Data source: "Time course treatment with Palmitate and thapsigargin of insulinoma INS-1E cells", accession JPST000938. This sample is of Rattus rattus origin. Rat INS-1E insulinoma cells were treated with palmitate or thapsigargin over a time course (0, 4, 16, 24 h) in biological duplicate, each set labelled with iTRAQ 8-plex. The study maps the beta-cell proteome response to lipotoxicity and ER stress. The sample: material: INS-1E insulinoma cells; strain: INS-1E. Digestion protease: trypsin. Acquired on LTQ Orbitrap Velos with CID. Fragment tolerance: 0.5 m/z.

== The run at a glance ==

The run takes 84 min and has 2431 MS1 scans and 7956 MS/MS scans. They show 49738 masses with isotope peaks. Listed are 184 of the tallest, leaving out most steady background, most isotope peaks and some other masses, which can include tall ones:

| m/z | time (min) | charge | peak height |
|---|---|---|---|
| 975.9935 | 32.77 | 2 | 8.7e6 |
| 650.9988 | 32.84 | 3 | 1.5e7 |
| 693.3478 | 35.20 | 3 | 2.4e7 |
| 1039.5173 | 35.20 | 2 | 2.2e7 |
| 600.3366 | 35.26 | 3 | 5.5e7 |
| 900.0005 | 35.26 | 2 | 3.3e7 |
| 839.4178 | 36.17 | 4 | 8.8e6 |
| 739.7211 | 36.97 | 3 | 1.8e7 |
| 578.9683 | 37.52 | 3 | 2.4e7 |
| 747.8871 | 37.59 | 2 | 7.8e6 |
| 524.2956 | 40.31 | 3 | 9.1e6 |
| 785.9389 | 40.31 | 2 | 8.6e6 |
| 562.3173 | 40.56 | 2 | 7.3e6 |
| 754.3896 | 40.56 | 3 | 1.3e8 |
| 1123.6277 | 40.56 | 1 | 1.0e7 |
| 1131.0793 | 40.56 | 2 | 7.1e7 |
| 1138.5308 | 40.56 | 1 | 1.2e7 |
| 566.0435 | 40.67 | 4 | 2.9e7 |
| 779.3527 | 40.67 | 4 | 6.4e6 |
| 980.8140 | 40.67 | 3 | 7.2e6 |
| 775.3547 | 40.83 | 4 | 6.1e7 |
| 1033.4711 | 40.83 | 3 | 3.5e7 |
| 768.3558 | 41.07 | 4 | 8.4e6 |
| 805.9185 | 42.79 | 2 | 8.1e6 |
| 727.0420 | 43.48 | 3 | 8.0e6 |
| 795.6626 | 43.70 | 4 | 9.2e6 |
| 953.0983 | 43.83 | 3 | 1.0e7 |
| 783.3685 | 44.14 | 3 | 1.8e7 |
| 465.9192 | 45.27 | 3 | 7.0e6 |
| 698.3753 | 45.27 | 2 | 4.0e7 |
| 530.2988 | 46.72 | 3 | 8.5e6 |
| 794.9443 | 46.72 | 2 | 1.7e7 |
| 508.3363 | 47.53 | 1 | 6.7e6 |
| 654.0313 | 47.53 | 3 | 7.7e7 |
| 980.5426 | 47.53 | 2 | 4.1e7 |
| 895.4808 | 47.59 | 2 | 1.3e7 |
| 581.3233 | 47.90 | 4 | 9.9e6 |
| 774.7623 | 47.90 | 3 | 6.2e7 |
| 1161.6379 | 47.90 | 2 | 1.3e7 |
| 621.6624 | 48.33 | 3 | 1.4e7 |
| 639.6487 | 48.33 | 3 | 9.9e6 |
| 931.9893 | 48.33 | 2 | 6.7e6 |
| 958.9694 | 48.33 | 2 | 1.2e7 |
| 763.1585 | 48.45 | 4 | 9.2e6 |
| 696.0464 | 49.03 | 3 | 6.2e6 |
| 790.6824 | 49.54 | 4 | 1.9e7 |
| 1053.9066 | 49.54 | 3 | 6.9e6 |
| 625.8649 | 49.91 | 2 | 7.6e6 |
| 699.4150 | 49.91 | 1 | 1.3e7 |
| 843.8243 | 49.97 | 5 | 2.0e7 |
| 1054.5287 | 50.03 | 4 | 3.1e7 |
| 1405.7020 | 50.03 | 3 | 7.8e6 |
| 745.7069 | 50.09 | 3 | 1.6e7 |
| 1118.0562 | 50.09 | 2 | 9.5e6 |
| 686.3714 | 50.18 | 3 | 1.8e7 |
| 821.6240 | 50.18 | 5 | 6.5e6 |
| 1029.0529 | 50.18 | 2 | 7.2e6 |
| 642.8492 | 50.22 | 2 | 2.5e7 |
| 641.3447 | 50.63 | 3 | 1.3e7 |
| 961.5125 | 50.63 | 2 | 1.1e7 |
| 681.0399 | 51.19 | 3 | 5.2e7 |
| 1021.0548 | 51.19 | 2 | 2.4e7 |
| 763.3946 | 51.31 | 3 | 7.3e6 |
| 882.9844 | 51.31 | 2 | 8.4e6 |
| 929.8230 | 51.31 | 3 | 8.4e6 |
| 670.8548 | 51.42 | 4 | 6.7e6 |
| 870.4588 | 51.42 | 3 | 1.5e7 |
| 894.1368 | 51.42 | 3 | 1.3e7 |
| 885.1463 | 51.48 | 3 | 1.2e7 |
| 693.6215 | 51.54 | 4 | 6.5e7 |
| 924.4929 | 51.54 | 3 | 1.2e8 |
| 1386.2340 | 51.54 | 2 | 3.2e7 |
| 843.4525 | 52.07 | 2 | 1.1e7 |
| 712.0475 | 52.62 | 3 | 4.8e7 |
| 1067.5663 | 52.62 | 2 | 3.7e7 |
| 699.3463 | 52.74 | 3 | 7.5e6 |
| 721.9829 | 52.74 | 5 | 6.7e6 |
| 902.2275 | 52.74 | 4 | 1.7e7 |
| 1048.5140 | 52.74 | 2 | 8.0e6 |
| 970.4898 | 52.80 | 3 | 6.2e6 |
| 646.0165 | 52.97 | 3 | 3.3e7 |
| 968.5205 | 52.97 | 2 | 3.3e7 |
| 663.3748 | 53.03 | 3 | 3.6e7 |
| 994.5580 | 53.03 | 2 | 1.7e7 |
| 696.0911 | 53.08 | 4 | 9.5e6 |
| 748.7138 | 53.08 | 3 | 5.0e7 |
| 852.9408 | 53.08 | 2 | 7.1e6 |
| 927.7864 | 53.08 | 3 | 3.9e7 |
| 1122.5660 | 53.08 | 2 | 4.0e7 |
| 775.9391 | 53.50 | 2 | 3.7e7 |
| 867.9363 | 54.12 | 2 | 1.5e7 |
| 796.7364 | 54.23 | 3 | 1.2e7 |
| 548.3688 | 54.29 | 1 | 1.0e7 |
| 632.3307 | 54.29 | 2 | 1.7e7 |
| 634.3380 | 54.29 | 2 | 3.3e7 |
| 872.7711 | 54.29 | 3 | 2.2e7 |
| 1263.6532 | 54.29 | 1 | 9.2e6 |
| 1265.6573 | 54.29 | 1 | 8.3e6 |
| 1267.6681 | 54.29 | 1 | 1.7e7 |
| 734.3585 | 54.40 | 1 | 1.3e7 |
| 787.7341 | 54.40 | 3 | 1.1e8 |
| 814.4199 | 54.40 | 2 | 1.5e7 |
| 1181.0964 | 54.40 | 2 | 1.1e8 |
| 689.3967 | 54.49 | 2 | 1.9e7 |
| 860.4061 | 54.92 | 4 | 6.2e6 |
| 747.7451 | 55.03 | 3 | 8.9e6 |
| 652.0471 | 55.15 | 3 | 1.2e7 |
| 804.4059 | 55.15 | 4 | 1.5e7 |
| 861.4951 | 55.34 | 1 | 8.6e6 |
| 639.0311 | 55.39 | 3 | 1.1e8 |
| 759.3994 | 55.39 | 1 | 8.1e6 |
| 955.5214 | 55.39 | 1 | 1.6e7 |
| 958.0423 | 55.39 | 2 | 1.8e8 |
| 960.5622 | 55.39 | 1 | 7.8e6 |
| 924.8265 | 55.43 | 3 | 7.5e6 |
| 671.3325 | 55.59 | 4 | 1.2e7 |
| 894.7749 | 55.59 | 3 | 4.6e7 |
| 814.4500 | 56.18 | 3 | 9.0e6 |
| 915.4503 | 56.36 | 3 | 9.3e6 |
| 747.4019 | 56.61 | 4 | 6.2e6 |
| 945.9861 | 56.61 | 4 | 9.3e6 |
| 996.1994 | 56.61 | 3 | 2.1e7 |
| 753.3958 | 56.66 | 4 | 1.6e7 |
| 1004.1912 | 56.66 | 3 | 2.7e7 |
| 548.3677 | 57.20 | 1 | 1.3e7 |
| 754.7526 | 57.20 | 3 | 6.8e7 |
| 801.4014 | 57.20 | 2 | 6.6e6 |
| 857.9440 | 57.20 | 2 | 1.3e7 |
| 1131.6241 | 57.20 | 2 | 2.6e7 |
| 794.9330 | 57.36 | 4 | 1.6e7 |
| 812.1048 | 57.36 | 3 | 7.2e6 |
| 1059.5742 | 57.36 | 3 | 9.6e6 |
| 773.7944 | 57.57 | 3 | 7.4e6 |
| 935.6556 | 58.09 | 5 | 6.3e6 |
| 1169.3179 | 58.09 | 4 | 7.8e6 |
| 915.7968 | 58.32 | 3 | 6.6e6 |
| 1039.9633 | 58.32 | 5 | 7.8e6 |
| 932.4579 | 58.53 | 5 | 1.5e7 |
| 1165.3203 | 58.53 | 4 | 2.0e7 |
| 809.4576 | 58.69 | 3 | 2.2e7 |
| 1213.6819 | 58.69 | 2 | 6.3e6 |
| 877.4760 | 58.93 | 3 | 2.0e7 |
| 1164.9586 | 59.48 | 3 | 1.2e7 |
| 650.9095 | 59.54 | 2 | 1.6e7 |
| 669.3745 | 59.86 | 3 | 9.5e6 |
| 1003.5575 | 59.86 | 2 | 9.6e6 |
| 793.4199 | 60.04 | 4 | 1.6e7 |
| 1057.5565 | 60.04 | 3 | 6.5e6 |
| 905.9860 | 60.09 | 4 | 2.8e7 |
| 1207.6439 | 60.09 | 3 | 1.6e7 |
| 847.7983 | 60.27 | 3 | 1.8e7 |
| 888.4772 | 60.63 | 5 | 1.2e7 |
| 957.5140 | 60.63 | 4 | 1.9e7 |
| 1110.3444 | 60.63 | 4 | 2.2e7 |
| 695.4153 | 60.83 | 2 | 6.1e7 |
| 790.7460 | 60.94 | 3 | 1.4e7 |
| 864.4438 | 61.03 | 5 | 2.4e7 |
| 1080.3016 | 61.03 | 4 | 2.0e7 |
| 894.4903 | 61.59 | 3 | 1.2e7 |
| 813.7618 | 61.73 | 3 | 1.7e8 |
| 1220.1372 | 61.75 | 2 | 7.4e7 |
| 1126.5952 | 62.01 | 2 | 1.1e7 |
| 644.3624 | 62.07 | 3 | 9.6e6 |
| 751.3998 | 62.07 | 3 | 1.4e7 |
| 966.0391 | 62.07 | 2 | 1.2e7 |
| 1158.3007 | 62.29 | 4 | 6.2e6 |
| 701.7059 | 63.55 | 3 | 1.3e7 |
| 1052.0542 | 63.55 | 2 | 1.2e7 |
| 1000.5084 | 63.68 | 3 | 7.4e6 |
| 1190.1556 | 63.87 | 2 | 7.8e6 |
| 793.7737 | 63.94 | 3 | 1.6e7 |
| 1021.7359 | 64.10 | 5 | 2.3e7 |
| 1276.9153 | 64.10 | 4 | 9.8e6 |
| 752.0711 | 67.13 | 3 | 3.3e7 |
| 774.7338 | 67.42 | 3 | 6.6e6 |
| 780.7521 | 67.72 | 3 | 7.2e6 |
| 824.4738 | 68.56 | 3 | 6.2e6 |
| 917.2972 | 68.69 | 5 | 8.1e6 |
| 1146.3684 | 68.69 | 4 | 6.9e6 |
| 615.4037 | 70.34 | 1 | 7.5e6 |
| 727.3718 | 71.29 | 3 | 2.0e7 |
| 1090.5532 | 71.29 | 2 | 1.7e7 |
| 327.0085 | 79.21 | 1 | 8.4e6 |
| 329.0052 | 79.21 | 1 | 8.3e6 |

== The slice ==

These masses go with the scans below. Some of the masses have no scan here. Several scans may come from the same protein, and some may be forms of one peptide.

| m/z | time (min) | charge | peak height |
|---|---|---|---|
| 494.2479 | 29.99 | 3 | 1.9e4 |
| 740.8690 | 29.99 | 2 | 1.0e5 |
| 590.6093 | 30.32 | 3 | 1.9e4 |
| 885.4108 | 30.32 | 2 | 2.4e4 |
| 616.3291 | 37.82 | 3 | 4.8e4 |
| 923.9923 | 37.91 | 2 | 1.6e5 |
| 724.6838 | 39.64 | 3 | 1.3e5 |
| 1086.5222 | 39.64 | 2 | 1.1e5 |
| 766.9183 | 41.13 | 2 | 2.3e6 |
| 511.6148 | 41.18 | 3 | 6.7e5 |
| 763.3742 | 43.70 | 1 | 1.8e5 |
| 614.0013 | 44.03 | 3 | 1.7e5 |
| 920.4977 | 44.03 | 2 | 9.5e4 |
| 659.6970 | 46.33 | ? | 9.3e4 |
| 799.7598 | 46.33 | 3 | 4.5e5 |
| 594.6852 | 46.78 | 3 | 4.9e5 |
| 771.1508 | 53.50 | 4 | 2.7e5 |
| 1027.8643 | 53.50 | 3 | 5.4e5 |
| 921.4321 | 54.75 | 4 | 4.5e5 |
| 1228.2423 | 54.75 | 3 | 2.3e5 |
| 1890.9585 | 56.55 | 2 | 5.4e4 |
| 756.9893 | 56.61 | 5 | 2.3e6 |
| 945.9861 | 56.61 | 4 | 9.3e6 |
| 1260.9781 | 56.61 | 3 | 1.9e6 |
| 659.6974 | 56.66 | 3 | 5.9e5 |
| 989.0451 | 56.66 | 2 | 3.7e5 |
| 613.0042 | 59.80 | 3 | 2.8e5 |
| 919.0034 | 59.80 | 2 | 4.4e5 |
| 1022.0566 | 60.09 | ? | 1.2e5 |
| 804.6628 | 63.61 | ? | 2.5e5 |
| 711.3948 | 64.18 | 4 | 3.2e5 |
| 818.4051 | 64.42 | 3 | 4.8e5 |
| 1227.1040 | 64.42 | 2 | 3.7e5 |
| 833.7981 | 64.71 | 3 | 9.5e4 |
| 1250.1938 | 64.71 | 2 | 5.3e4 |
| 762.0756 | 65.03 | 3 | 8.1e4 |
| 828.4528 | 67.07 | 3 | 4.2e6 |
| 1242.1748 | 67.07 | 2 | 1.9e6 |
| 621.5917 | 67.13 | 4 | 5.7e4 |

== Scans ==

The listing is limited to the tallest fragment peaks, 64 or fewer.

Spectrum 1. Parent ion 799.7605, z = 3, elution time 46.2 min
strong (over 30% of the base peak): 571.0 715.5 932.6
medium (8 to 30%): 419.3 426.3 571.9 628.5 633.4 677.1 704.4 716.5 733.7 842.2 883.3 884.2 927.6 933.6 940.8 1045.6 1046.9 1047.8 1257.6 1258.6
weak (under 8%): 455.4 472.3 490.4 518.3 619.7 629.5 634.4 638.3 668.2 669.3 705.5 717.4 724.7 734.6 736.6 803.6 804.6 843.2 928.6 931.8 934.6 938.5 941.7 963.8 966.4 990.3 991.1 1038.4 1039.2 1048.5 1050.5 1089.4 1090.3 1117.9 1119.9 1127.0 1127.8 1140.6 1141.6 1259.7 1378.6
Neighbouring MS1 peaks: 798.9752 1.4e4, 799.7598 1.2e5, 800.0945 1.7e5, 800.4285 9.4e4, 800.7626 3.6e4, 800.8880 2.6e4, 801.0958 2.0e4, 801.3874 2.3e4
Proposed peptide: (itraq8)-NVDAVEIPDGRPDSGVPSLR (confidence 0.99)
Ion assignments:
y4	472.3
y7	715.5
y9	927.6
y11	1140.6
y11++	571.0
y13++	677.1
y14++	733.7
y17++	883.3
y18++	940.8
y19++	990.3
b1	419.3
b2	518.3
b3	633.4
b4	704.4
b5	803.6
b6	932.6
b7	1045.6
b9	1257.6
b13++	842.2
b16++	963.8
b18-H2O++	1046.9
a2	490.4
y6 or y12++	628.5
b3 iso1	634.4
b4 iso1	705.5
y7 iso1	716.5
b5 iso1	804.6
y9 iso1	928.6
b6 iso1	933.6
y11 iso1	1141.6
b9 iso1	1258.6

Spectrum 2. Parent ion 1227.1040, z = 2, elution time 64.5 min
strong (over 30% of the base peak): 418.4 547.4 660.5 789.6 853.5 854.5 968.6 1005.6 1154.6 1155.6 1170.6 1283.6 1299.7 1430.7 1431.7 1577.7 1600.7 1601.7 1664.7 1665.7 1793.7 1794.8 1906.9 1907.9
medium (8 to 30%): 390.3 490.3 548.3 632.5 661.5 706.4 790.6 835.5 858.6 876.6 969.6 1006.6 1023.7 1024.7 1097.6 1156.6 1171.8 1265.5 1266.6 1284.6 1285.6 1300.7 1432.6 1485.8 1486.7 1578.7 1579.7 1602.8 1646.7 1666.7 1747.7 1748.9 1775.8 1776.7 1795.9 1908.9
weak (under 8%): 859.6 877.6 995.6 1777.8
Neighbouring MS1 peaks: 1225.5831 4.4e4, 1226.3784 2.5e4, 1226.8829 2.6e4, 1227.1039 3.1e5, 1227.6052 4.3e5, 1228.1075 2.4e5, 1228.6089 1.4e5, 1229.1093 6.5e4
Proposed peptide: (itraq8)-IEIESFFEGEDFSETLTR (confidence 0.99)
Ion assignments:
y4	490.3
y6	706.4
y7	853.5
y8	968.6
y9	1097.6
y10	1154.6
y11	1283.6
y12	1430.7
y13	1577.7
y14	1664.7
y15	1793.7
y16	1906.9
b1	418.4
b2	547.4
b3	660.5
b5	876.6
b6	1023.7
b7	1170.6
b8	1299.7
b10	1485.8
b11	1600.7
b12	1747.7
y7-H2O	835.5
y11-H2O	1265.5
y14-H2O	1646.7
y15-H2O	1775.8
b5-H2O	858.6
b6-H2O	1005.6
a1	390.3
a3	632.5
a6	995.6
b4 or y13++	789.6
b2 iso1	548.3
b3 iso1	661.5
y7 iso1	854.5
b5-H2O iso1	859.6
b5 iso1	877.6
y8 iso1	969.6
b6-H2O iso1	1006.6
b6 iso1	1024.7
y10 iso1	1155.6
b7 iso1	1171.8
y11 iso1	1284.6
b8 iso1	1300.7
y12 iso1	1431.7
b10 iso1	1486.7
y13 iso1	1578.7
b11 iso1	1601.7
y14 iso1	1665.7
b12 iso1	1748.9
y15 iso1	1794.8
y16 iso1	1907.9

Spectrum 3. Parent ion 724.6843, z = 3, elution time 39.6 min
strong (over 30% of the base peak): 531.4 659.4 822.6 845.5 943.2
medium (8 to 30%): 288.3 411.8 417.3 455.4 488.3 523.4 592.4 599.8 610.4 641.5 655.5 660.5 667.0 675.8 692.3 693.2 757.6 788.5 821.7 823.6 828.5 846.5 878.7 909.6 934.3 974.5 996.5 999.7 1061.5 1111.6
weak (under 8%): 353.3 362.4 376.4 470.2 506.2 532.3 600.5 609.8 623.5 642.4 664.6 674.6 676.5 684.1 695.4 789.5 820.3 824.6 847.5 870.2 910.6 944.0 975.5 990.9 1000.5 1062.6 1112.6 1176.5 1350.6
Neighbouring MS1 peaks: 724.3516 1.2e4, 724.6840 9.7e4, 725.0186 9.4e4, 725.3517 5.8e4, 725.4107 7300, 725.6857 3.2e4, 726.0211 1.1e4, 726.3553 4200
Proposed peptide: (itraq8)-AM(ox)SLVSSDSEGEQNELR (confidence 0.99)
Ion assignments:
y2	288.3
y3	417.3
y4	531.4
y5	659.4
y6	788.5
y7	845.5
y8	974.5
y9	1061.5
y10	1176.5
y12	1350.6
y12++	675.8
b1	376.4
b2	523.4
b3	610.4
b5	822.6
b5++	411.8
b6	909.6
b6++	455.4
b7	996.5
b8	1111.6
b9++	599.8
b10++	664.6
b12++	757.6
b13++	821.7
b14++	878.7
b15++	943.2
b16++	999.7
y5-H2O	641.5
y7-NH3	828.5
y11-H2O++	623.5
y12-H2O++	667.0
b3-H2O	592.4
b10-H2O++	655.5
b11-H2O++	684.1
b15-H2O++	934.3
y4 iso1	532.3
y5 iso1	660.5
y6 iso1	789.5
b5 iso1	823.6
y7 iso1	846.5
b6 iso1	910.6
y8 iso1	975.5
y9 iso1	1062.6
b8 iso1	1112.6

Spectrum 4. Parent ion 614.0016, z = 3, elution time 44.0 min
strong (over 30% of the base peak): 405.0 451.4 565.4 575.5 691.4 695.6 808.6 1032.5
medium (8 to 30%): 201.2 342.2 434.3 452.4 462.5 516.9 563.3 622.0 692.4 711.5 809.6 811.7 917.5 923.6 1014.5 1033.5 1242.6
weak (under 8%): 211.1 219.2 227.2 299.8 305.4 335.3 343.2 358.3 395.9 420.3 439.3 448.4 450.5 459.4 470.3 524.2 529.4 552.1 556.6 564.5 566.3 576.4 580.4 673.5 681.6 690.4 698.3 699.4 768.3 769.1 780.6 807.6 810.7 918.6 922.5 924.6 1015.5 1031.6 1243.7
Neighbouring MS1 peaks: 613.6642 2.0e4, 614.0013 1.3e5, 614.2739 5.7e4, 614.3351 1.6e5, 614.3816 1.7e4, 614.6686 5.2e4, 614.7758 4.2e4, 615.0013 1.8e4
Proposed peptide: (itraq8)-EEQPEDPLFK(itraq8) (confidence 0.99)
Ion assignments:
y1	451.4
y2++	299.8
y3	711.5
y4	808.6
y4++	405.0
y5	923.6
y5++	462.5
y7++	575.5
b1	434.3
b2	563.3
b3	691.4
b5	917.5
b5++	459.4
b6	1032.5
b6++	516.9
b7++	565.4
b8	1242.6
b8++	622.0
b9++	695.6
y2-H2O	580.4
b3-H2O	673.5
b6-H2O	1014.5
y1 iso1	452.4
b2 iso1	564.5
b3 iso1	692.4
y4 iso1	809.6
b5 iso1	918.6
y5 iso1	924.6
b6 iso1	1033.5
b8 iso1	1243.7

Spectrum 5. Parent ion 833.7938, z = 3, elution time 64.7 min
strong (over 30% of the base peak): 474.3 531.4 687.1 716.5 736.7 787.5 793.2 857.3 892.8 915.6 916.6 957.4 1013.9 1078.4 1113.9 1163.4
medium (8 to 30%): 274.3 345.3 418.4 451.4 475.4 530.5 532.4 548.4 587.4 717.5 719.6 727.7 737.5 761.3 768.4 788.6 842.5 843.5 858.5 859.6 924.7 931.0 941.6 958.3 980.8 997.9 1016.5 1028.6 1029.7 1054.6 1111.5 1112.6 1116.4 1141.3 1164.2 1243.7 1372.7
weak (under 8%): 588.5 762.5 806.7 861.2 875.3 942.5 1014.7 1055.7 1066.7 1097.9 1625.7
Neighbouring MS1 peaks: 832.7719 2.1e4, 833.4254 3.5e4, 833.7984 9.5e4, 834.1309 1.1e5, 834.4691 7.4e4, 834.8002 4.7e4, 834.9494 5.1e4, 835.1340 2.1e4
Proposed peptide: (itraq8)-LLPPAQDGFEVLGAAELEAVR (confidence 0.99)
Ion assignments:
y2	274.3
y3	345.3
y4	474.3
y5	587.4
y6	716.5
y7	787.5
y8	858.5
y9	915.6
y10	1028.6
b1	418.4
b2	531.4
b6	924.7
b9	1243.7
b10	1372.7
b10++	687.1
b11++	736.7
b12++	793.2
b14++	857.3
b15++	892.8
b16++	957.4
b17++	1013.9
b18++	1078.4
b19++	1113.9
b20++	1163.4
b11-H2O++	727.7
y4 iso1	475.4
b2 iso1	532.4
y5 iso1	588.5
y6 iso1	717.5
y8 iso1	859.6
y9 iso1	916.6
y10 iso1	1029.7

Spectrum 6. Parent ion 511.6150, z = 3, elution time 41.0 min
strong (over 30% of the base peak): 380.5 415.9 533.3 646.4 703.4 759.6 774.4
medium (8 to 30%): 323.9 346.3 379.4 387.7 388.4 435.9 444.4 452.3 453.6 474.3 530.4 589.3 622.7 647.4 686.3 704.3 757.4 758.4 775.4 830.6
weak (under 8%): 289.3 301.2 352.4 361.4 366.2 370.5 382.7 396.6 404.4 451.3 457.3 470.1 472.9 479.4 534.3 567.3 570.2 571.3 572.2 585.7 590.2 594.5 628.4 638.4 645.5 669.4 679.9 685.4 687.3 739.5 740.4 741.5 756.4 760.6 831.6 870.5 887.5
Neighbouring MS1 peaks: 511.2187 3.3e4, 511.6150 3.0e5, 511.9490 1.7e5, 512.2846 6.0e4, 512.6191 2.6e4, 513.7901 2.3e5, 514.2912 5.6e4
Proposed peptide: (itraq8)-VEIIANDQGNR (confidence 0.99)
Ion assignments:
y2	289.3
y3	346.3
y4	474.3
y5	589.3
y6	703.4
y6++	352.4
y7	774.4
y7++	387.7
y8	887.5
y8++	444.4
b1	404.4
b2	533.3
b3	646.4
b3++	323.9
b4	759.6
b4++	380.5
b5	830.6
b5++	415.9
b7++	530.4
b10++	679.9
y4-NH3	457.3
y6-NH3	686.3
y7-NH3	757.4
b3-H2O	628.4
b2 iso1	534.3
y5 iso1	590.2
b3 iso1	647.4
y6-NH3 iso1	687.3
y6 iso1	704.3
y7-NH3 iso1	758.4
b4 iso1	760.6
y7 iso1	775.4
b5 iso1	831.6

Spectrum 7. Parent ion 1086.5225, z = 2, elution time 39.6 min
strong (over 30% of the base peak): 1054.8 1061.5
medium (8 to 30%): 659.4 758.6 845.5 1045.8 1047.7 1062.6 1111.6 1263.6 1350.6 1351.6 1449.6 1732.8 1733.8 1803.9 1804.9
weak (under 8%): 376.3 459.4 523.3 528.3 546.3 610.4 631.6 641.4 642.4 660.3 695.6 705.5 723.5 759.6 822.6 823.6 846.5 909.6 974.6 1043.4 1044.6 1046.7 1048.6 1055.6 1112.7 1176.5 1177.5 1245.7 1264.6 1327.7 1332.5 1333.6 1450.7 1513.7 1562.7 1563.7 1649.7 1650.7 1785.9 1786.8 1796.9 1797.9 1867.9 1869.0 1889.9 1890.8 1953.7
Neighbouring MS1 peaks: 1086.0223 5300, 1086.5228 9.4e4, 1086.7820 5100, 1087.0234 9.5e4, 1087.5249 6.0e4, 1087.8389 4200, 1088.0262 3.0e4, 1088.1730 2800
Same neutral mass as scan 3, at another charge and at about the same time. Recurring here: scan 3's b3, b5, b8, y5, y7, y9, y10 and y12.
Proposed peptide: (itraq8)-AM(ox)SLVSSDSEGEQNELR (confidence 0.99)
Ion assignments:
y5	659.4
y7	845.5
y9	1061.5
y10	1176.5
y11	1263.6
y12	1350.6
y13	1449.6
y14	1562.7
y15	1649.7
y16	1796.9
b1	376.3
b3	610.4
b4	723.5
b5	822.6
b8	1111.6
b10	1327.7
b12	1513.7
y5-H2O	641.4
y9-NH3	1044.6
b4-H2O	705.5
b15-NH3	1867.9
y5 iso1	660.3
b5 iso1	823.6
y7 iso1	846.5
y9 iso1	1062.6
b8 iso1	1112.7
y10 iso1	1177.5
y11 iso1	1264.6
y12 iso1	1351.6
y13 iso1	1450.7
y14 iso1	1563.7
y15 iso1	1650.7
y16 iso1	1797.9
b15-NH3 iso1	1869.0

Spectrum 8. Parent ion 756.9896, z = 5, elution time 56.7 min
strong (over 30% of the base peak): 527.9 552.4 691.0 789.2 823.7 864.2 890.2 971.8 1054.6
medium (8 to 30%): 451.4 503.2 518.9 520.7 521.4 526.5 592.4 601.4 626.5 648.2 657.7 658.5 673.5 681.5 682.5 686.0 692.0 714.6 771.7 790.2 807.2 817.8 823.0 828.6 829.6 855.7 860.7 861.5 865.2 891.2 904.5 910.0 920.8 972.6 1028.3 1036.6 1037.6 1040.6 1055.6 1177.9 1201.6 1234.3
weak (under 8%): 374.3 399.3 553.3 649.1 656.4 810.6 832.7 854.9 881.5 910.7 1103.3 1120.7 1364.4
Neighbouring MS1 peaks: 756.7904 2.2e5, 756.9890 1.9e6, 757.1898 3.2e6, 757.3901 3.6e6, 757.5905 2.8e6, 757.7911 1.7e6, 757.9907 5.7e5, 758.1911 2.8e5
Proposed peptide: (itraq8)-VVLHDGDPNEPVSDYINANIIM(ox)PEFETK(itraq8) (confidence 0.99)
Ion assignments:
y1	451.4
y2	552.4
y3	681.5
y4	828.6
y6	1054.6
y6++	527.9
y7	1201.6
y7++	601.4
y9++	714.6
y10++	771.7
y11++	807.2
y12++	864.2
y13++	920.8
y16++	1103.3
b7	1040.6
b9++	626.5
b10++	691.0
b12++	789.2
b13++	832.7
b14++	890.2
b15++	971.8
b16++	1028.3
b19++	1177.9
b20++	1234.3
b22++	1364.4
y4-H2O	810.6
y6-H2O	1036.6
y2 iso1	553.3
y3 iso1	682.5
y4 iso1	829.6
y6 iso1	1055.6

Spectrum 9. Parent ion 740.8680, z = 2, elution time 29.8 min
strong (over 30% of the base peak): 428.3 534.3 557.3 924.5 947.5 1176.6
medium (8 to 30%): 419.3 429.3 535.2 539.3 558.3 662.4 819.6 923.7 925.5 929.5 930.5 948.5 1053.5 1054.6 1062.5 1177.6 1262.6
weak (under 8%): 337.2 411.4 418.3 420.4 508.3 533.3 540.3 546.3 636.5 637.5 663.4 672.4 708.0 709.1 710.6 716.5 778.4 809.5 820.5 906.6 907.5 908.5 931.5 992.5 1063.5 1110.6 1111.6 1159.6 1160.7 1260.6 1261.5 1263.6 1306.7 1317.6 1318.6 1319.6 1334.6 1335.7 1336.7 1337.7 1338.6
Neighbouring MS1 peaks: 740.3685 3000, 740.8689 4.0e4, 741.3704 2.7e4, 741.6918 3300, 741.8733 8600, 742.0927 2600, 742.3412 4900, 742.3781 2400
Proposed peptide: (itraq8)-NDQFDEGPVR (confidence 0.99)
Ion assignments:
y4	428.3
y5	557.3
y6	672.4
y7	819.6
y8	947.5
y9	1062.5
b1	419.3
b2	534.3
b3	662.4
b4	809.5
b5	924.5
b6	1053.5
b7	1110.6
b9	1306.7
y5-H2O	539.3
y8-H2O	929.5
y8-NH3	930.5
b5-H2O	906.6
b5-NH3	907.5
b1 iso1	420.4
y4 iso1	429.3
b2 iso1	535.2
y5 iso1	558.3
b3 iso1	663.4
y7 iso1	820.5
b5-NH3 iso1	908.5
b5 iso1	925.5
y8-NH3 iso1	931.5
y8 iso1	948.5
b6 iso1	1054.6
y9 iso1	1063.5
b7 iso1	1111.6

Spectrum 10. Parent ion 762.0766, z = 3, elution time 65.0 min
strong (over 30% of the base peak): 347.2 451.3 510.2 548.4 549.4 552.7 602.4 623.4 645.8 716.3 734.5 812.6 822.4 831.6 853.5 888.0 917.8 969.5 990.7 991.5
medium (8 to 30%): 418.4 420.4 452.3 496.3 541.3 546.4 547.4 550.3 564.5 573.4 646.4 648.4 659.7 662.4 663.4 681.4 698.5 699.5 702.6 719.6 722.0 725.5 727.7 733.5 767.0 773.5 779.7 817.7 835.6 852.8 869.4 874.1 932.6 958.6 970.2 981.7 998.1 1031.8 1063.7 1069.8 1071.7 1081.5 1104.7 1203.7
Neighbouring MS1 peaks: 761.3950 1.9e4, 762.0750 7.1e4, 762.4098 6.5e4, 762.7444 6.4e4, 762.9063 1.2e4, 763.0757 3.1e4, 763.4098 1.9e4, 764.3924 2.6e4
Proposed peptide: no peptide assigned

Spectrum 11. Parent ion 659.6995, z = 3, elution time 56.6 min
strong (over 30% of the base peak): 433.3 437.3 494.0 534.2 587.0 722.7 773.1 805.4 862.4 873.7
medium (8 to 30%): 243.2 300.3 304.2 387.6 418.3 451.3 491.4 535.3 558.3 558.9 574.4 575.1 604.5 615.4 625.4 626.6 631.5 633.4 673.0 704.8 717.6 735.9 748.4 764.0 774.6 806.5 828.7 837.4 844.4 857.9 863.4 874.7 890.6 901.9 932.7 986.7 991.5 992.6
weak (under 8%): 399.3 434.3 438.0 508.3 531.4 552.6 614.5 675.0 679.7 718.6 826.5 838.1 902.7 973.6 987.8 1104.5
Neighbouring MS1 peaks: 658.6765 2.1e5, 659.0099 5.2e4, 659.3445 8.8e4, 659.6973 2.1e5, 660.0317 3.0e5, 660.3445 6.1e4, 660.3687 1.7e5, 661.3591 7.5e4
Proposed peptide: (itraq8)-SVIIGVIEGGDVTEER (confidence 0.99)
Ion assignments:
y2	304.2
y3	433.3
y4	534.2
y5	633.4
y6	748.4
y7	805.4
y8	862.4
y9	991.5
y10	1104.5
b2	491.4
b3	604.5
b4	717.6
b5	774.6
b6	873.7
b7	986.7
b7++	494.0
b8++	558.3
b9++	587.0
b11++	673.0
b12++	722.7
b13++	773.1
b14++	837.4
b13-H2O++	764.0
b14-H2O++	828.7
b10++ or y5-H2O	615.4
y3 iso1	434.3
y4 iso1	535.3
b4 iso1	718.6
y7 iso1	806.5
y8 iso1	863.4
b6 iso1	874.7
b7 iso1	987.8
y9 iso1	992.6

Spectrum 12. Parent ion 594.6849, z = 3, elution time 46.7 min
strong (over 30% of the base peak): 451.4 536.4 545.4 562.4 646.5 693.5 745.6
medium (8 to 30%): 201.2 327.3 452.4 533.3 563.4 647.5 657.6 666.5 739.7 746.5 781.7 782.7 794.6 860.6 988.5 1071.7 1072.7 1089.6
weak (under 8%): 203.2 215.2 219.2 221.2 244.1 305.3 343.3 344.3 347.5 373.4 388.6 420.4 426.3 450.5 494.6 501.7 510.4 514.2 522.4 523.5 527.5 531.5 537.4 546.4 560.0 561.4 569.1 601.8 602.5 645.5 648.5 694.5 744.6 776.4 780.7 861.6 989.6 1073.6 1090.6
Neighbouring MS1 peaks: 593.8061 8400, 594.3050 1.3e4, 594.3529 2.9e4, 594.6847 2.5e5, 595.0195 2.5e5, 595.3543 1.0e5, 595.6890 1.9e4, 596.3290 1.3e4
Proposed peptide: (itraq8)-DLIVDQTIEK(itraq8) (confidence 0.50); or (itraq8)-DLLVDQTIEK(itraq8) (confidence 0.50)
I/L variants: identical fragment masses.
Ion assignments, taking the likeliest candidate:
y1	451.4
y3	693.5
y4	794.6
y7++	569.1
b1	420.4
b2	533.3
b3	646.5
b4	745.6
b5	860.6
b6	988.5
b7	1089.6
b7++	545.4
b9++	666.5
y2-H2O	562.4
b7-H2O	1071.7
b7-H2O++	536.4
b9-H2O++	657.6
y1 iso1	452.4
b3 iso1	647.5
y3 iso1	694.5
b4 iso1	746.5
b5 iso1	861.6
b6 iso1	989.6
b7-H2O iso1	1072.7
b7 iso1	1090.6

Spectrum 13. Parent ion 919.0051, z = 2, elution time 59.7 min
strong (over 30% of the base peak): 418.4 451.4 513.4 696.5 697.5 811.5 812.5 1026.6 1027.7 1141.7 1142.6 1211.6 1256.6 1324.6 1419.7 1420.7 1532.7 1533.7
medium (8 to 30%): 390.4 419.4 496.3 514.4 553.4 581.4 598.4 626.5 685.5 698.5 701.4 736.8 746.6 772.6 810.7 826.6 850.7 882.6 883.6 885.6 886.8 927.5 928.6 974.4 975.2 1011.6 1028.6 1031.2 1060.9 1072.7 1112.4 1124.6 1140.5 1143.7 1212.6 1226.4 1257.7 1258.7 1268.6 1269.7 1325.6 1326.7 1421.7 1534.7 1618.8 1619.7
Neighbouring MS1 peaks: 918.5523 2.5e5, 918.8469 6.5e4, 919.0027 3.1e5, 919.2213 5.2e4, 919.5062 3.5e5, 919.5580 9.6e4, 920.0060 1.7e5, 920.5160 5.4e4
Proposed peptide: (itraq8)-LYDDVTEALPQLR (confidence 0.99)
Ion assignments:
y4	513.4
y5	626.5
y7	826.6
y8	927.5
y9	1026.6
y10	1141.7
y11	1256.6
y12	1419.7
b1	418.4
b2	581.4
b3	696.5
b4	811.5
b6	1011.6
b7	1140.5
b8	1211.6
b9	1324.6
y4-NH3	496.3
y10-NH3	1124.6
a1	390.4
a2	553.4
a5	882.6
b1 iso1	419.4
y4 iso1	514.4
b4 iso1	812.5
y8 iso1	928.6
y9 iso1	1027.7
y10 iso1	1142.6
b8 iso1	1212.6
y11 iso1	1257.7
b9 iso1	1325.6
y12 iso1	1420.7

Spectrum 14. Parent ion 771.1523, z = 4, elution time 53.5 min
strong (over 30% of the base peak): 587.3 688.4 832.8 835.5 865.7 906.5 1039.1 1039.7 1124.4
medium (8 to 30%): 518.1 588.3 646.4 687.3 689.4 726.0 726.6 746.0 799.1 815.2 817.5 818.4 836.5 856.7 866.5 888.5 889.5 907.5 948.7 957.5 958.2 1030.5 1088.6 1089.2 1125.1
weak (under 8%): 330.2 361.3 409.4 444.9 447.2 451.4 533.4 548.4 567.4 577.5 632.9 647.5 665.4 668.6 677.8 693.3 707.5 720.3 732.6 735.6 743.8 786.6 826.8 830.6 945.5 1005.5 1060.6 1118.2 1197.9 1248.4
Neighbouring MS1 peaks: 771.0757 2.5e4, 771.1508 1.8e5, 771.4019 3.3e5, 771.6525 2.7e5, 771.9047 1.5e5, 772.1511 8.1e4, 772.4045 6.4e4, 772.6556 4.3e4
Against scan 6, this peptide measures about 1548.76 Da heavier. Shared peaks include that scan's b2, b3 and b5.
Proposed peptide: (itraq8)-VEIIAN(deam)DQGNRITPSYVAFTPEGER (confidence 0.95)
Ion assignments:
y3	361.3
y5	587.3
y6	688.4
y7	835.5
y8	906.5
y9	1005.5
b2	533.4
b3	646.4
b5	830.6
b6	945.5
b7	1060.6
b12++	815.2
b13++	865.7
b15++	957.5
b16++	1039.1
b17++	1088.6
b18++	1124.4
b19++	1197.9
b20++	1248.4
y7-H2O	817.5
y8-H2O	888.5
b13-H2O++	856.7
b15-H2O++	948.7
y5 iso1	588.3
b3 iso1	647.5
y6 iso1	689.4
y7 iso1	836.5
y8-H2O iso1	889.5
y8 iso1	907.5

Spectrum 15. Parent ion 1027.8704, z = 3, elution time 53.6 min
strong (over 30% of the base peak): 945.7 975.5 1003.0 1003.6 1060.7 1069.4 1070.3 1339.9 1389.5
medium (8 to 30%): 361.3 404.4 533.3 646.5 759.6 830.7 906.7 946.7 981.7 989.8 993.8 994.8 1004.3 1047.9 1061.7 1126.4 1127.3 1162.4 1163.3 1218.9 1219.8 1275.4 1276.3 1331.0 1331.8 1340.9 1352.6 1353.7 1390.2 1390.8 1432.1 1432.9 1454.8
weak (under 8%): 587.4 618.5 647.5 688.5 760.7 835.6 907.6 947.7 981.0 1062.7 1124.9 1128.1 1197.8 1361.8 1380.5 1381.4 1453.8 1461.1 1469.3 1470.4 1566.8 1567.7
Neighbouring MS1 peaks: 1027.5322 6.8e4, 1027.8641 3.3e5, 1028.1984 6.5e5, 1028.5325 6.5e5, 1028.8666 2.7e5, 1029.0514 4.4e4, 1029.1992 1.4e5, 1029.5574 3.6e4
The same neutral mass as scan 14, in a different charge state and at about the same time. The peaks in common include that scan's b6, b7, b19++, y3, y5, y6, y7 and y8.
Proposed peptide: (itraq8)-VEIIAN(deam)DQGNRITPSYVAFTPEGER (confidence 0.85); or anything else (confidence 0.15)
Ion assignments:
y3	361.3
y5	587.4
y6	688.5
y7	835.6
y8	906.7
y13	1453.8
y14	1566.8
y19++	1069.4
y20++	1126.4
y21++	1162.4
y22++	1218.9
y23++	1275.4
y24++	1339.9
b1	404.4
b2	533.3
b3	646.5
b4	759.6
b5	830.7
b6	945.7
b7	1060.7
b19++	1197.8
b23++	1389.5
a3	618.5
y12 or b22-H2O++	1352.6
b3 iso1	647.5
b4 iso1	760.7
y8 iso1	907.6
b6 iso1	946.7
b7 iso1	1061.7
y14 iso1	1567.7

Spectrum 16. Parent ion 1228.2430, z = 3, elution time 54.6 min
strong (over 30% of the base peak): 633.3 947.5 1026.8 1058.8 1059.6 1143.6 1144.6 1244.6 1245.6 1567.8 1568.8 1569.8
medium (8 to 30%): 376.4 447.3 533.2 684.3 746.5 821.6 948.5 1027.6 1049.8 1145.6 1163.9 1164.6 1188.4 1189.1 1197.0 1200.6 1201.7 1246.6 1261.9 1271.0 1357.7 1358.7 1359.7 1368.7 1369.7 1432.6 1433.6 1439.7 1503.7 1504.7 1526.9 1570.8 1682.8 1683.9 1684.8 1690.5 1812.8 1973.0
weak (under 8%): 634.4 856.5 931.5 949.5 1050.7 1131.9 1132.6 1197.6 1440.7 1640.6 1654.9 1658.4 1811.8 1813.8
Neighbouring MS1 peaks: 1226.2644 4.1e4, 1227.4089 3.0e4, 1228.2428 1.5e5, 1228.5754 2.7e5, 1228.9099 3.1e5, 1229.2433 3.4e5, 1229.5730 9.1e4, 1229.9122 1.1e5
Proposed peptide: (itraq8)-AAADLM(ox)TYC(cam)DAHAC(cam)EDPLITPVPTSENPFR (confidence 0.99)
Ion assignments:
y4	533.2
y8	947.5
y10	1143.6
y11	1244.6
y12	1357.7
y14	1567.8
y15	1682.8
y16	1811.8
b2	447.3
b4	633.3
b5	746.5
b10	1432.6
b11	1503.7
b12	1640.6
b13++	856.5
b16++	1058.8
b18++	1163.9
b20++	1271.0
b22++	1368.7
a13	1683.9
b4 iso1	634.4
y8 iso1	948.5
y10 iso1	1144.6
y11 iso1	1245.6
y12 iso1	1358.7
b10 iso1	1433.6
b11 iso1	1504.7
y14 iso1	1568.8

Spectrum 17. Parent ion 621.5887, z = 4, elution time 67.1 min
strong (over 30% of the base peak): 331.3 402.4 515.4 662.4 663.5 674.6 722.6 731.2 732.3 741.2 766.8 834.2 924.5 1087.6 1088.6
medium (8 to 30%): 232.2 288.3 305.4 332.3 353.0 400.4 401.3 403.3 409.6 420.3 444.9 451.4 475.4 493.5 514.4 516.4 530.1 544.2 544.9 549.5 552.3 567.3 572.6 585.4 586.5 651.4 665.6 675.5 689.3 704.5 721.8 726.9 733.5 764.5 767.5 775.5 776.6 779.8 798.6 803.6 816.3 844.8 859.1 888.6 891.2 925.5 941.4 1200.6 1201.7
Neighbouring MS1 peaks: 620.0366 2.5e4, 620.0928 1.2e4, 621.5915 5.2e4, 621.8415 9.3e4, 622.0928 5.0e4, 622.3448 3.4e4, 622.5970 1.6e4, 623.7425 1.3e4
Proposed peptide: (itraq8)-GIQTLADPGSFDSSAFALLLR (confidence 0.99)
Ion assignments:
y2	288.3
y4	514.4
y5	585.4
y7	803.6
y7++	402.4
y14++	741.2
y15++	798.6
y16++	834.2
b2	475.4
b4	704.5
b6	888.6

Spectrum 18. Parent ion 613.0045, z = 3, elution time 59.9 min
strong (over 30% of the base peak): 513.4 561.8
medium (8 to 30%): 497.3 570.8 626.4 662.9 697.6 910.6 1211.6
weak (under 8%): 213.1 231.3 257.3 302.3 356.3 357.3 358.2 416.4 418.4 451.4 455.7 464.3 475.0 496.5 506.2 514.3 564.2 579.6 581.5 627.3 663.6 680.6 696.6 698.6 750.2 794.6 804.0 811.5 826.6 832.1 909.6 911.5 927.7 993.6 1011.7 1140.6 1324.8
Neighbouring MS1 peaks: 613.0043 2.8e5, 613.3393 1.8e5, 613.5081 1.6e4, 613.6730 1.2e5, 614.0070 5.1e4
The same neutral mass as scan 13, at another charge and at about the same time. The peaks in common include scan 13's b6, b7, b8, b9, y4, y5, y7 and y8.
Proposed peptide: (itraq8)-LYDDVTEALPQLR (confidence 0.99)
Ion assignments:
y3	416.4
y4	513.4
y4++	257.3
y5	626.4
y6	697.6
y7	826.6
y8	927.7
y8++	464.3
b1	418.4
b2	581.5
b4	811.5
b5	910.6
b6	1011.7
b7	1140.6
b7++	570.8
b8	1211.6
b9	1324.8
b9++	662.9
b12++	832.1
b6-H2O	993.6
b6-H2O++	497.3
b7-H2O++	561.8
y4 iso1	514.3
y5 iso1	627.3
y6 iso1	698.6
b5 iso1	911.5

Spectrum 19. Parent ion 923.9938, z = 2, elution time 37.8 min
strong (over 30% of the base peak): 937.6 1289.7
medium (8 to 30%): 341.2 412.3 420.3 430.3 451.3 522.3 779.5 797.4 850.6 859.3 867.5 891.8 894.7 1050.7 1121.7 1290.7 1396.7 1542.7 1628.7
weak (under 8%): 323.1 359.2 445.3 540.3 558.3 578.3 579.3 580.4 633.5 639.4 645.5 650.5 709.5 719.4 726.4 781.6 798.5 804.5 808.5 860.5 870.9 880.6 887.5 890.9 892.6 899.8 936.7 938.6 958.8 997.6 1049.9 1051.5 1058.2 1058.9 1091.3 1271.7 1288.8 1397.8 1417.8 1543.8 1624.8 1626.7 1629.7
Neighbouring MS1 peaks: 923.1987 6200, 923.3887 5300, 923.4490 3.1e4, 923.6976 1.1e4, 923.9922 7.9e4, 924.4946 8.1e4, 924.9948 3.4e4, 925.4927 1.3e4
Proposed peptide: (ac)-ASASAQPAALSAEQAK(itraq8) (confidence 0.99)
Ion assignments:
y1	451.3
y2	522.3
y3	650.5
y4	779.5
y5	850.6
y6	937.6
y7	1050.7
y8	1121.7
y10	1289.7
y10++	645.5
y11	1417.8
y15++	867.5
b4	359.2
b5	430.3
b6	558.3
b8	726.4
b9	797.4
b11	997.6
b15	1396.7
y3-NH3	633.5
y10-H2O	1271.7
b4-H2O	341.2
b5-H2O	412.3
b6-H2O	540.3
b9 iso1	798.5
y6 iso1	938.6
y10 iso1	1290.7
b15 iso1	1397.8

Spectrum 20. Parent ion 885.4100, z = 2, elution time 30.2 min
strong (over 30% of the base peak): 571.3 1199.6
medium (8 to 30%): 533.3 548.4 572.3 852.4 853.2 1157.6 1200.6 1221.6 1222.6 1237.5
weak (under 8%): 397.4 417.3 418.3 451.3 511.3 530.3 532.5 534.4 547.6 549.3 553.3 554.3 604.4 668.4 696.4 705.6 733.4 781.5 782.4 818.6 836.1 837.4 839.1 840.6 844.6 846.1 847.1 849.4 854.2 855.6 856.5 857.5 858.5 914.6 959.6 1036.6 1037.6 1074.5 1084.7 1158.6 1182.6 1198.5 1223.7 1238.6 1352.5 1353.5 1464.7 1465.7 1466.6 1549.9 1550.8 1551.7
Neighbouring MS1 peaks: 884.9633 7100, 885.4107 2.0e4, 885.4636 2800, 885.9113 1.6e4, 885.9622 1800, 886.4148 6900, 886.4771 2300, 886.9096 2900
Proposed peptide: (itraq8)-LDYC(cam)GGGGDPGGGQR (confidence 0.99)
Ion assignments:
y6	571.3
y12	1074.5
y13	1237.5
y14	1352.5
b1	418.3
b2	533.3
b3	696.4
b4	856.5
b9	1199.6
y6-H2O	553.3
y6-NH3	554.3
b2 iso1	534.4
y6 iso1	572.3
b4 iso1	857.5
b9 iso1	1200.6
y13 iso1	1238.6

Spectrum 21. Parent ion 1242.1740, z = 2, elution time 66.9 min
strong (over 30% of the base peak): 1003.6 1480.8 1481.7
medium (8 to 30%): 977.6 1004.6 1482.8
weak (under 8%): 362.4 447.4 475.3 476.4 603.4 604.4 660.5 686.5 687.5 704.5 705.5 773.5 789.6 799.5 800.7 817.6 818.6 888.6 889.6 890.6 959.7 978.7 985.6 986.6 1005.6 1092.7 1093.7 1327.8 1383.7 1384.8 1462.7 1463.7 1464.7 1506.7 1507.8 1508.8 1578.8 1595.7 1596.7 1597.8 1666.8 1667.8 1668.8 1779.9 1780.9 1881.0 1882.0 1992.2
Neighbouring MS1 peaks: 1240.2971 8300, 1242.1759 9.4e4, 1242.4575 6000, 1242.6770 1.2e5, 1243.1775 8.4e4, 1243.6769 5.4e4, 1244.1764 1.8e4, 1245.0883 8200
The same neutral mass as scan 17, in a different charge state and at about the same time. Recurring here: that scan's b2, b4 and b6.
Proposed peptide: (itraq8)-GIQTLADPGSFDSSAFALLLR (confidence 0.99)
Ion assignments:
y8	890.6
y9	977.6
y14	1480.8
y15	1595.7
y16	1666.8
y17	1779.9
b1	362.4
b2	475.3
b3	603.4
b4	704.5
b5	817.6
b6	888.6
b7	1003.6
b12	1506.7
y14-H2O	1462.7
b4-H2O	686.5
b5-H2O	799.5
b7-H2O	985.6
b7-NH3	986.6
a2	447.4
b2 iso1	476.4
b3 iso1	604.4
b4 iso1	705.5
b5-H2O iso1	800.7
b5 iso1	818.6
b6 iso1	889.6
y9 iso1	978.7
b7 iso1	1004.6
y14 iso1	1481.7
b12 iso1	1507.8
y15 iso1	1596.7
y16 iso1	1667.8
y17 iso1	1780.9

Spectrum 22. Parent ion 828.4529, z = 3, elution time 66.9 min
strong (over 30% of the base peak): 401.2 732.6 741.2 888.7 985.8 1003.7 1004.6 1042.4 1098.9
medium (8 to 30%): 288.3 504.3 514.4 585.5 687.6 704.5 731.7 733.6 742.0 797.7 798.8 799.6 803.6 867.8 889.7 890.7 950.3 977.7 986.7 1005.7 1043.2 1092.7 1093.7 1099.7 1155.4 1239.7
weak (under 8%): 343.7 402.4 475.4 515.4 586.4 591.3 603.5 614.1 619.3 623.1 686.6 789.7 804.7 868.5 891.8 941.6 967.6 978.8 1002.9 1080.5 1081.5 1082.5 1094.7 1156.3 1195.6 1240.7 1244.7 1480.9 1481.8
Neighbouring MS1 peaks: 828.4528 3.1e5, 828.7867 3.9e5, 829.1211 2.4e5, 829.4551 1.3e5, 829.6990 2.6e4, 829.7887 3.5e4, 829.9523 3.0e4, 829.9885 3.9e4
The same neutral mass as scan 21, in a different charge state and at about the same time. The peaks in common include that scan's b2, b3, b4, b6, b7, y9 and y14.
Proposed peptide: (itraq8)-GIQTLADPGSFDSSAFALLLR (confidence 0.99)
Ion assignments:
y2	288.3
y3	401.2
y4	514.4
y5	585.5
y6	732.6
y7	803.6
y9	977.7
y10	1092.7
y11	1239.7
y14	1480.9
y14++	741.2
y15++	798.8
b2	475.4
b3	603.5
b4	704.5
b6	888.7
b7	1003.7
b10	1244.7
b10++	623.1
b13++	797.7
b16++	950.3
b17++	985.8
b18++	1042.4
b19++	1098.9
b20++	1155.4
b10-H2O++	614.1
b11-H2O++	687.6
b15-H2O++	867.8
y4 iso1	515.4
y6 iso1	733.6
y7 iso1	804.7
b6 iso1	889.7
y9 iso1	978.8
b7 iso1	1004.6
y10 iso1	1093.7
y11 iso1	1240.7
y14 iso1	1481.8

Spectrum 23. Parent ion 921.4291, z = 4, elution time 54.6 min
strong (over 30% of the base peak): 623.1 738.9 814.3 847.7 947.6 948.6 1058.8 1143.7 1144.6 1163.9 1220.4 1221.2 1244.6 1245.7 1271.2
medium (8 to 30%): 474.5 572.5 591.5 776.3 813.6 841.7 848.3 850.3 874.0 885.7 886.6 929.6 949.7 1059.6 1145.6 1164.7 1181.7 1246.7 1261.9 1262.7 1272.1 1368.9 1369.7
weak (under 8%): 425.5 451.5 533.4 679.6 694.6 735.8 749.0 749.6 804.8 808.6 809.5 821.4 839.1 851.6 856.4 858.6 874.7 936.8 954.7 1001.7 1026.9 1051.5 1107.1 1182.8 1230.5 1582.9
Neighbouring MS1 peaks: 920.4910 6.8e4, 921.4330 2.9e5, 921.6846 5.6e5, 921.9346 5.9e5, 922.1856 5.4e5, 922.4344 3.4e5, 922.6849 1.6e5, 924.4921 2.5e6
The same neutral mass as scan 16, in a different charge state and at about the same time. Shared peaks include scan 16's b13++, b16++, b18++, b22++, y4, y8, y10 and y11.
Proposed peptide: (itraq8)-AAADLM(ox)TYC(cam)DAHAC(cam)EDPLITPVPTSENPFR (confidence 0.90)
Ion assignments:
y4	533.4
y6	749.6
y7	850.3
y8	947.6
y8++	474.5
y10	1143.7
y10++	572.5
y11	1244.6
y11++	623.1
y12++	679.6
b13++	856.4
b16++	1058.8
b17++	1107.1
b18++	1163.9
b19++	1220.4
b22++	1368.9
y8-H2O	929.6
b20-H2O++	1261.9
y8 iso1	948.6
y10 iso1	1144.6
y11 iso1	1245.7

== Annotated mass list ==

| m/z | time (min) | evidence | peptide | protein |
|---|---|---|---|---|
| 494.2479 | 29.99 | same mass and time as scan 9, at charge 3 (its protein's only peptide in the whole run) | (itraq8)-NDQFDEGPVR | Pigq (rests on one peptide) |
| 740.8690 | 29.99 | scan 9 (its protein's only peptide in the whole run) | (itraq8)-NDQFDEGPVR | Pigq (rests on one peptide) |
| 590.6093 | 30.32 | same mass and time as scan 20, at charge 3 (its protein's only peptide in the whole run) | (itraq8)-LDYC(cam)GGGGDPGGGQR | Shb (rests on one peptide) |
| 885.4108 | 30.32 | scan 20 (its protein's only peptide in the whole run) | (itraq8)-LDYC(cam)GGGGDPGGGQR | Shb (rests on one peptide) |
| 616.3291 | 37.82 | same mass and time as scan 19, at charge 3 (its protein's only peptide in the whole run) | (ac)-ASASAQPAALSAEQAK(itraq8) | Grcc10 (rests on one peptide) |
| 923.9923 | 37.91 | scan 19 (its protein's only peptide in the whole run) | (ac)-ASASAQPAALSAEQAK(itraq8) | Grcc10 (rests on one peptide) |
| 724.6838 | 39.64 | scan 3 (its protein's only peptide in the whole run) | (itraq8)-AM(ox)SLVSSDSEGEQNELR | Itpr1 (rests on one peptide) |
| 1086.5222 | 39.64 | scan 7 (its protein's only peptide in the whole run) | (itraq8)-AM(ox)SLVSSDSEGEQNELR | Itpr1 (rests on one peptide) |
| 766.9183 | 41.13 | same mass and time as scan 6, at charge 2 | (itraq8)-VEIIANDQGNR | Hspa5 (or a close relative) |
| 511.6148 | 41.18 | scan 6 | (itraq8)-VEIIANDQGNR | Hspa5 (or a close relative) |
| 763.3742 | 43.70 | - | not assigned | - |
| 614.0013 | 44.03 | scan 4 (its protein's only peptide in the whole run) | (itraq8)-EEQPEDPLFK(itraq8) | Dhrs1 (rests on one peptide) |
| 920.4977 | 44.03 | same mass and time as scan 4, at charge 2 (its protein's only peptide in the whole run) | (itraq8)-EEQPEDPLFK(itraq8) | Dhrs1 (rests on one peptide) |
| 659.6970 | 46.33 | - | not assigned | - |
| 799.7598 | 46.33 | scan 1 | (itraq8)-NVDAVEIPDGRPDSGVPSLR | Irgq |
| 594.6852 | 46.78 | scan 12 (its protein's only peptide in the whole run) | (itraq8)-DLIVDQTIEK(itraq8) (I or L uncertain) | Numb (or a close relative) (rests on one peptide) |
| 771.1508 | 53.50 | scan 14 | (itraq8)-VEIIAN(deam)DQGNRITPSYVAFTPEGER | Hspa5 |
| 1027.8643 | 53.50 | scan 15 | (itraq8)-VEIIAN(deam)DQGNRITPSYVAFTPEGER | Hspa5 |
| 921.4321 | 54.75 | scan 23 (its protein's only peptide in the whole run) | (itraq8)-AAADLM(ox)TYC(cam)DAHAC(cam)EDPLITPVPTSENPFR | Gng3 (rests on one peptide) |
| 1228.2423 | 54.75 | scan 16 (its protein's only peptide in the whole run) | (itraq8)-AAADLM(ox)TYC(cam)DAHAC(cam)EDPLITPVPTSENPFR | Gng3 (rests on one peptide) |
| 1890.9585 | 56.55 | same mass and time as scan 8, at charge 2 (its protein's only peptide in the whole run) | (itraq8)-VVLHDGDPNEPVSDYINANIIM(ox)PEFETK(itraq8) | Ptpn11 (rests on one peptide) |
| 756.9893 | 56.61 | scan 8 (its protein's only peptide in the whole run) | (itraq8)-VVLHDGDPNEPVSDYINANIIM(ox)PEFETK(itraq8) | Ptpn11 (rests on one peptide) |
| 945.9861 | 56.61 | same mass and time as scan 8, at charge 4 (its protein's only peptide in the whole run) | (itraq8)-VVLHDGDPNEPVSDYINANIIM(ox)PEFETK(itraq8) | Ptpn11 (rests on one peptide) |
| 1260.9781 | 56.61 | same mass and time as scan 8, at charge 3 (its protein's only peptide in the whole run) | (itraq8)-VVLHDGDPNEPVSDYINANIIM(ox)PEFETK(itraq8) | Ptpn11 (rests on one peptide) |
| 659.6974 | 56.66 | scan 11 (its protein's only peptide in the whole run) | (itraq8)-SVIIGVIEGGDVTEER | Qtrt2 (rests on one peptide) |
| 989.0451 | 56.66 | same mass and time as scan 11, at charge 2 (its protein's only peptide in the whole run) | (itraq8)-SVIIGVIEGGDVTEER | Qtrt2 (rests on one peptide) |
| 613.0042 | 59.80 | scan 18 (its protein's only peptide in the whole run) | (itraq8)-LYDDVTEALPQLR | Pars2 (rests on one peptide) |
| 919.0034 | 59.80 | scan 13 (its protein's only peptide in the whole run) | (itraq8)-LYDDVTEALPQLR | Pars2 (rests on one peptide) |
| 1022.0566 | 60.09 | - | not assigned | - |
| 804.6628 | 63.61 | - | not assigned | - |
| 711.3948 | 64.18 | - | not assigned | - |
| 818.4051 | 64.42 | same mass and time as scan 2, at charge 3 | (itraq8)-IEIESFFEGEDFSETLTR | Hspa5 |
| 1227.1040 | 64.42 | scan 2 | (itraq8)-IEIESFFEGEDFSETLTR | Hspa5 |
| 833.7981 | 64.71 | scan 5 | (itraq8)-LLPPAQDGFEVLGAAELEAVR | Irgq |
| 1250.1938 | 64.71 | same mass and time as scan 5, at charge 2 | (itraq8)-LLPPAQDGFEVLGAAELEAVR | Irgq |
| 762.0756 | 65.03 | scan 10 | not assigned | - |
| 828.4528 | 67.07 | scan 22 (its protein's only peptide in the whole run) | (itraq8)-GIQTLADPGSFDSSAFALLLR | Commd3 (rests on one peptide) |
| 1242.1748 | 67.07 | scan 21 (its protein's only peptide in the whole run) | (itraq8)-GIQTLADPGSFDSSAFALLLR | Commd3 (rests on one peptide) |
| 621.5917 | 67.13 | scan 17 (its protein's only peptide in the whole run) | (itraq8)-GIQTLADPGSFDSSAFALLLR | Commd3 (rests on one peptide) |

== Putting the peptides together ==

- Scans 1 and 5: 2 peptides of Immunity-related GTPase Q (Irgq, A0ABK0M2S5, Rattus norvegicus). These scans cover residues 151-170 and 298-318 of its 703 residues.
- Scans 2, 6, 14 and 15: 3 peptides of Endoplasmic reticulum chaperone BiP (Hspa5, P06761, Rattus norvegicus). These scans cover residues 50-74 and 307-324 of its 654 residues. 1 of the peptides could also come from a close relative.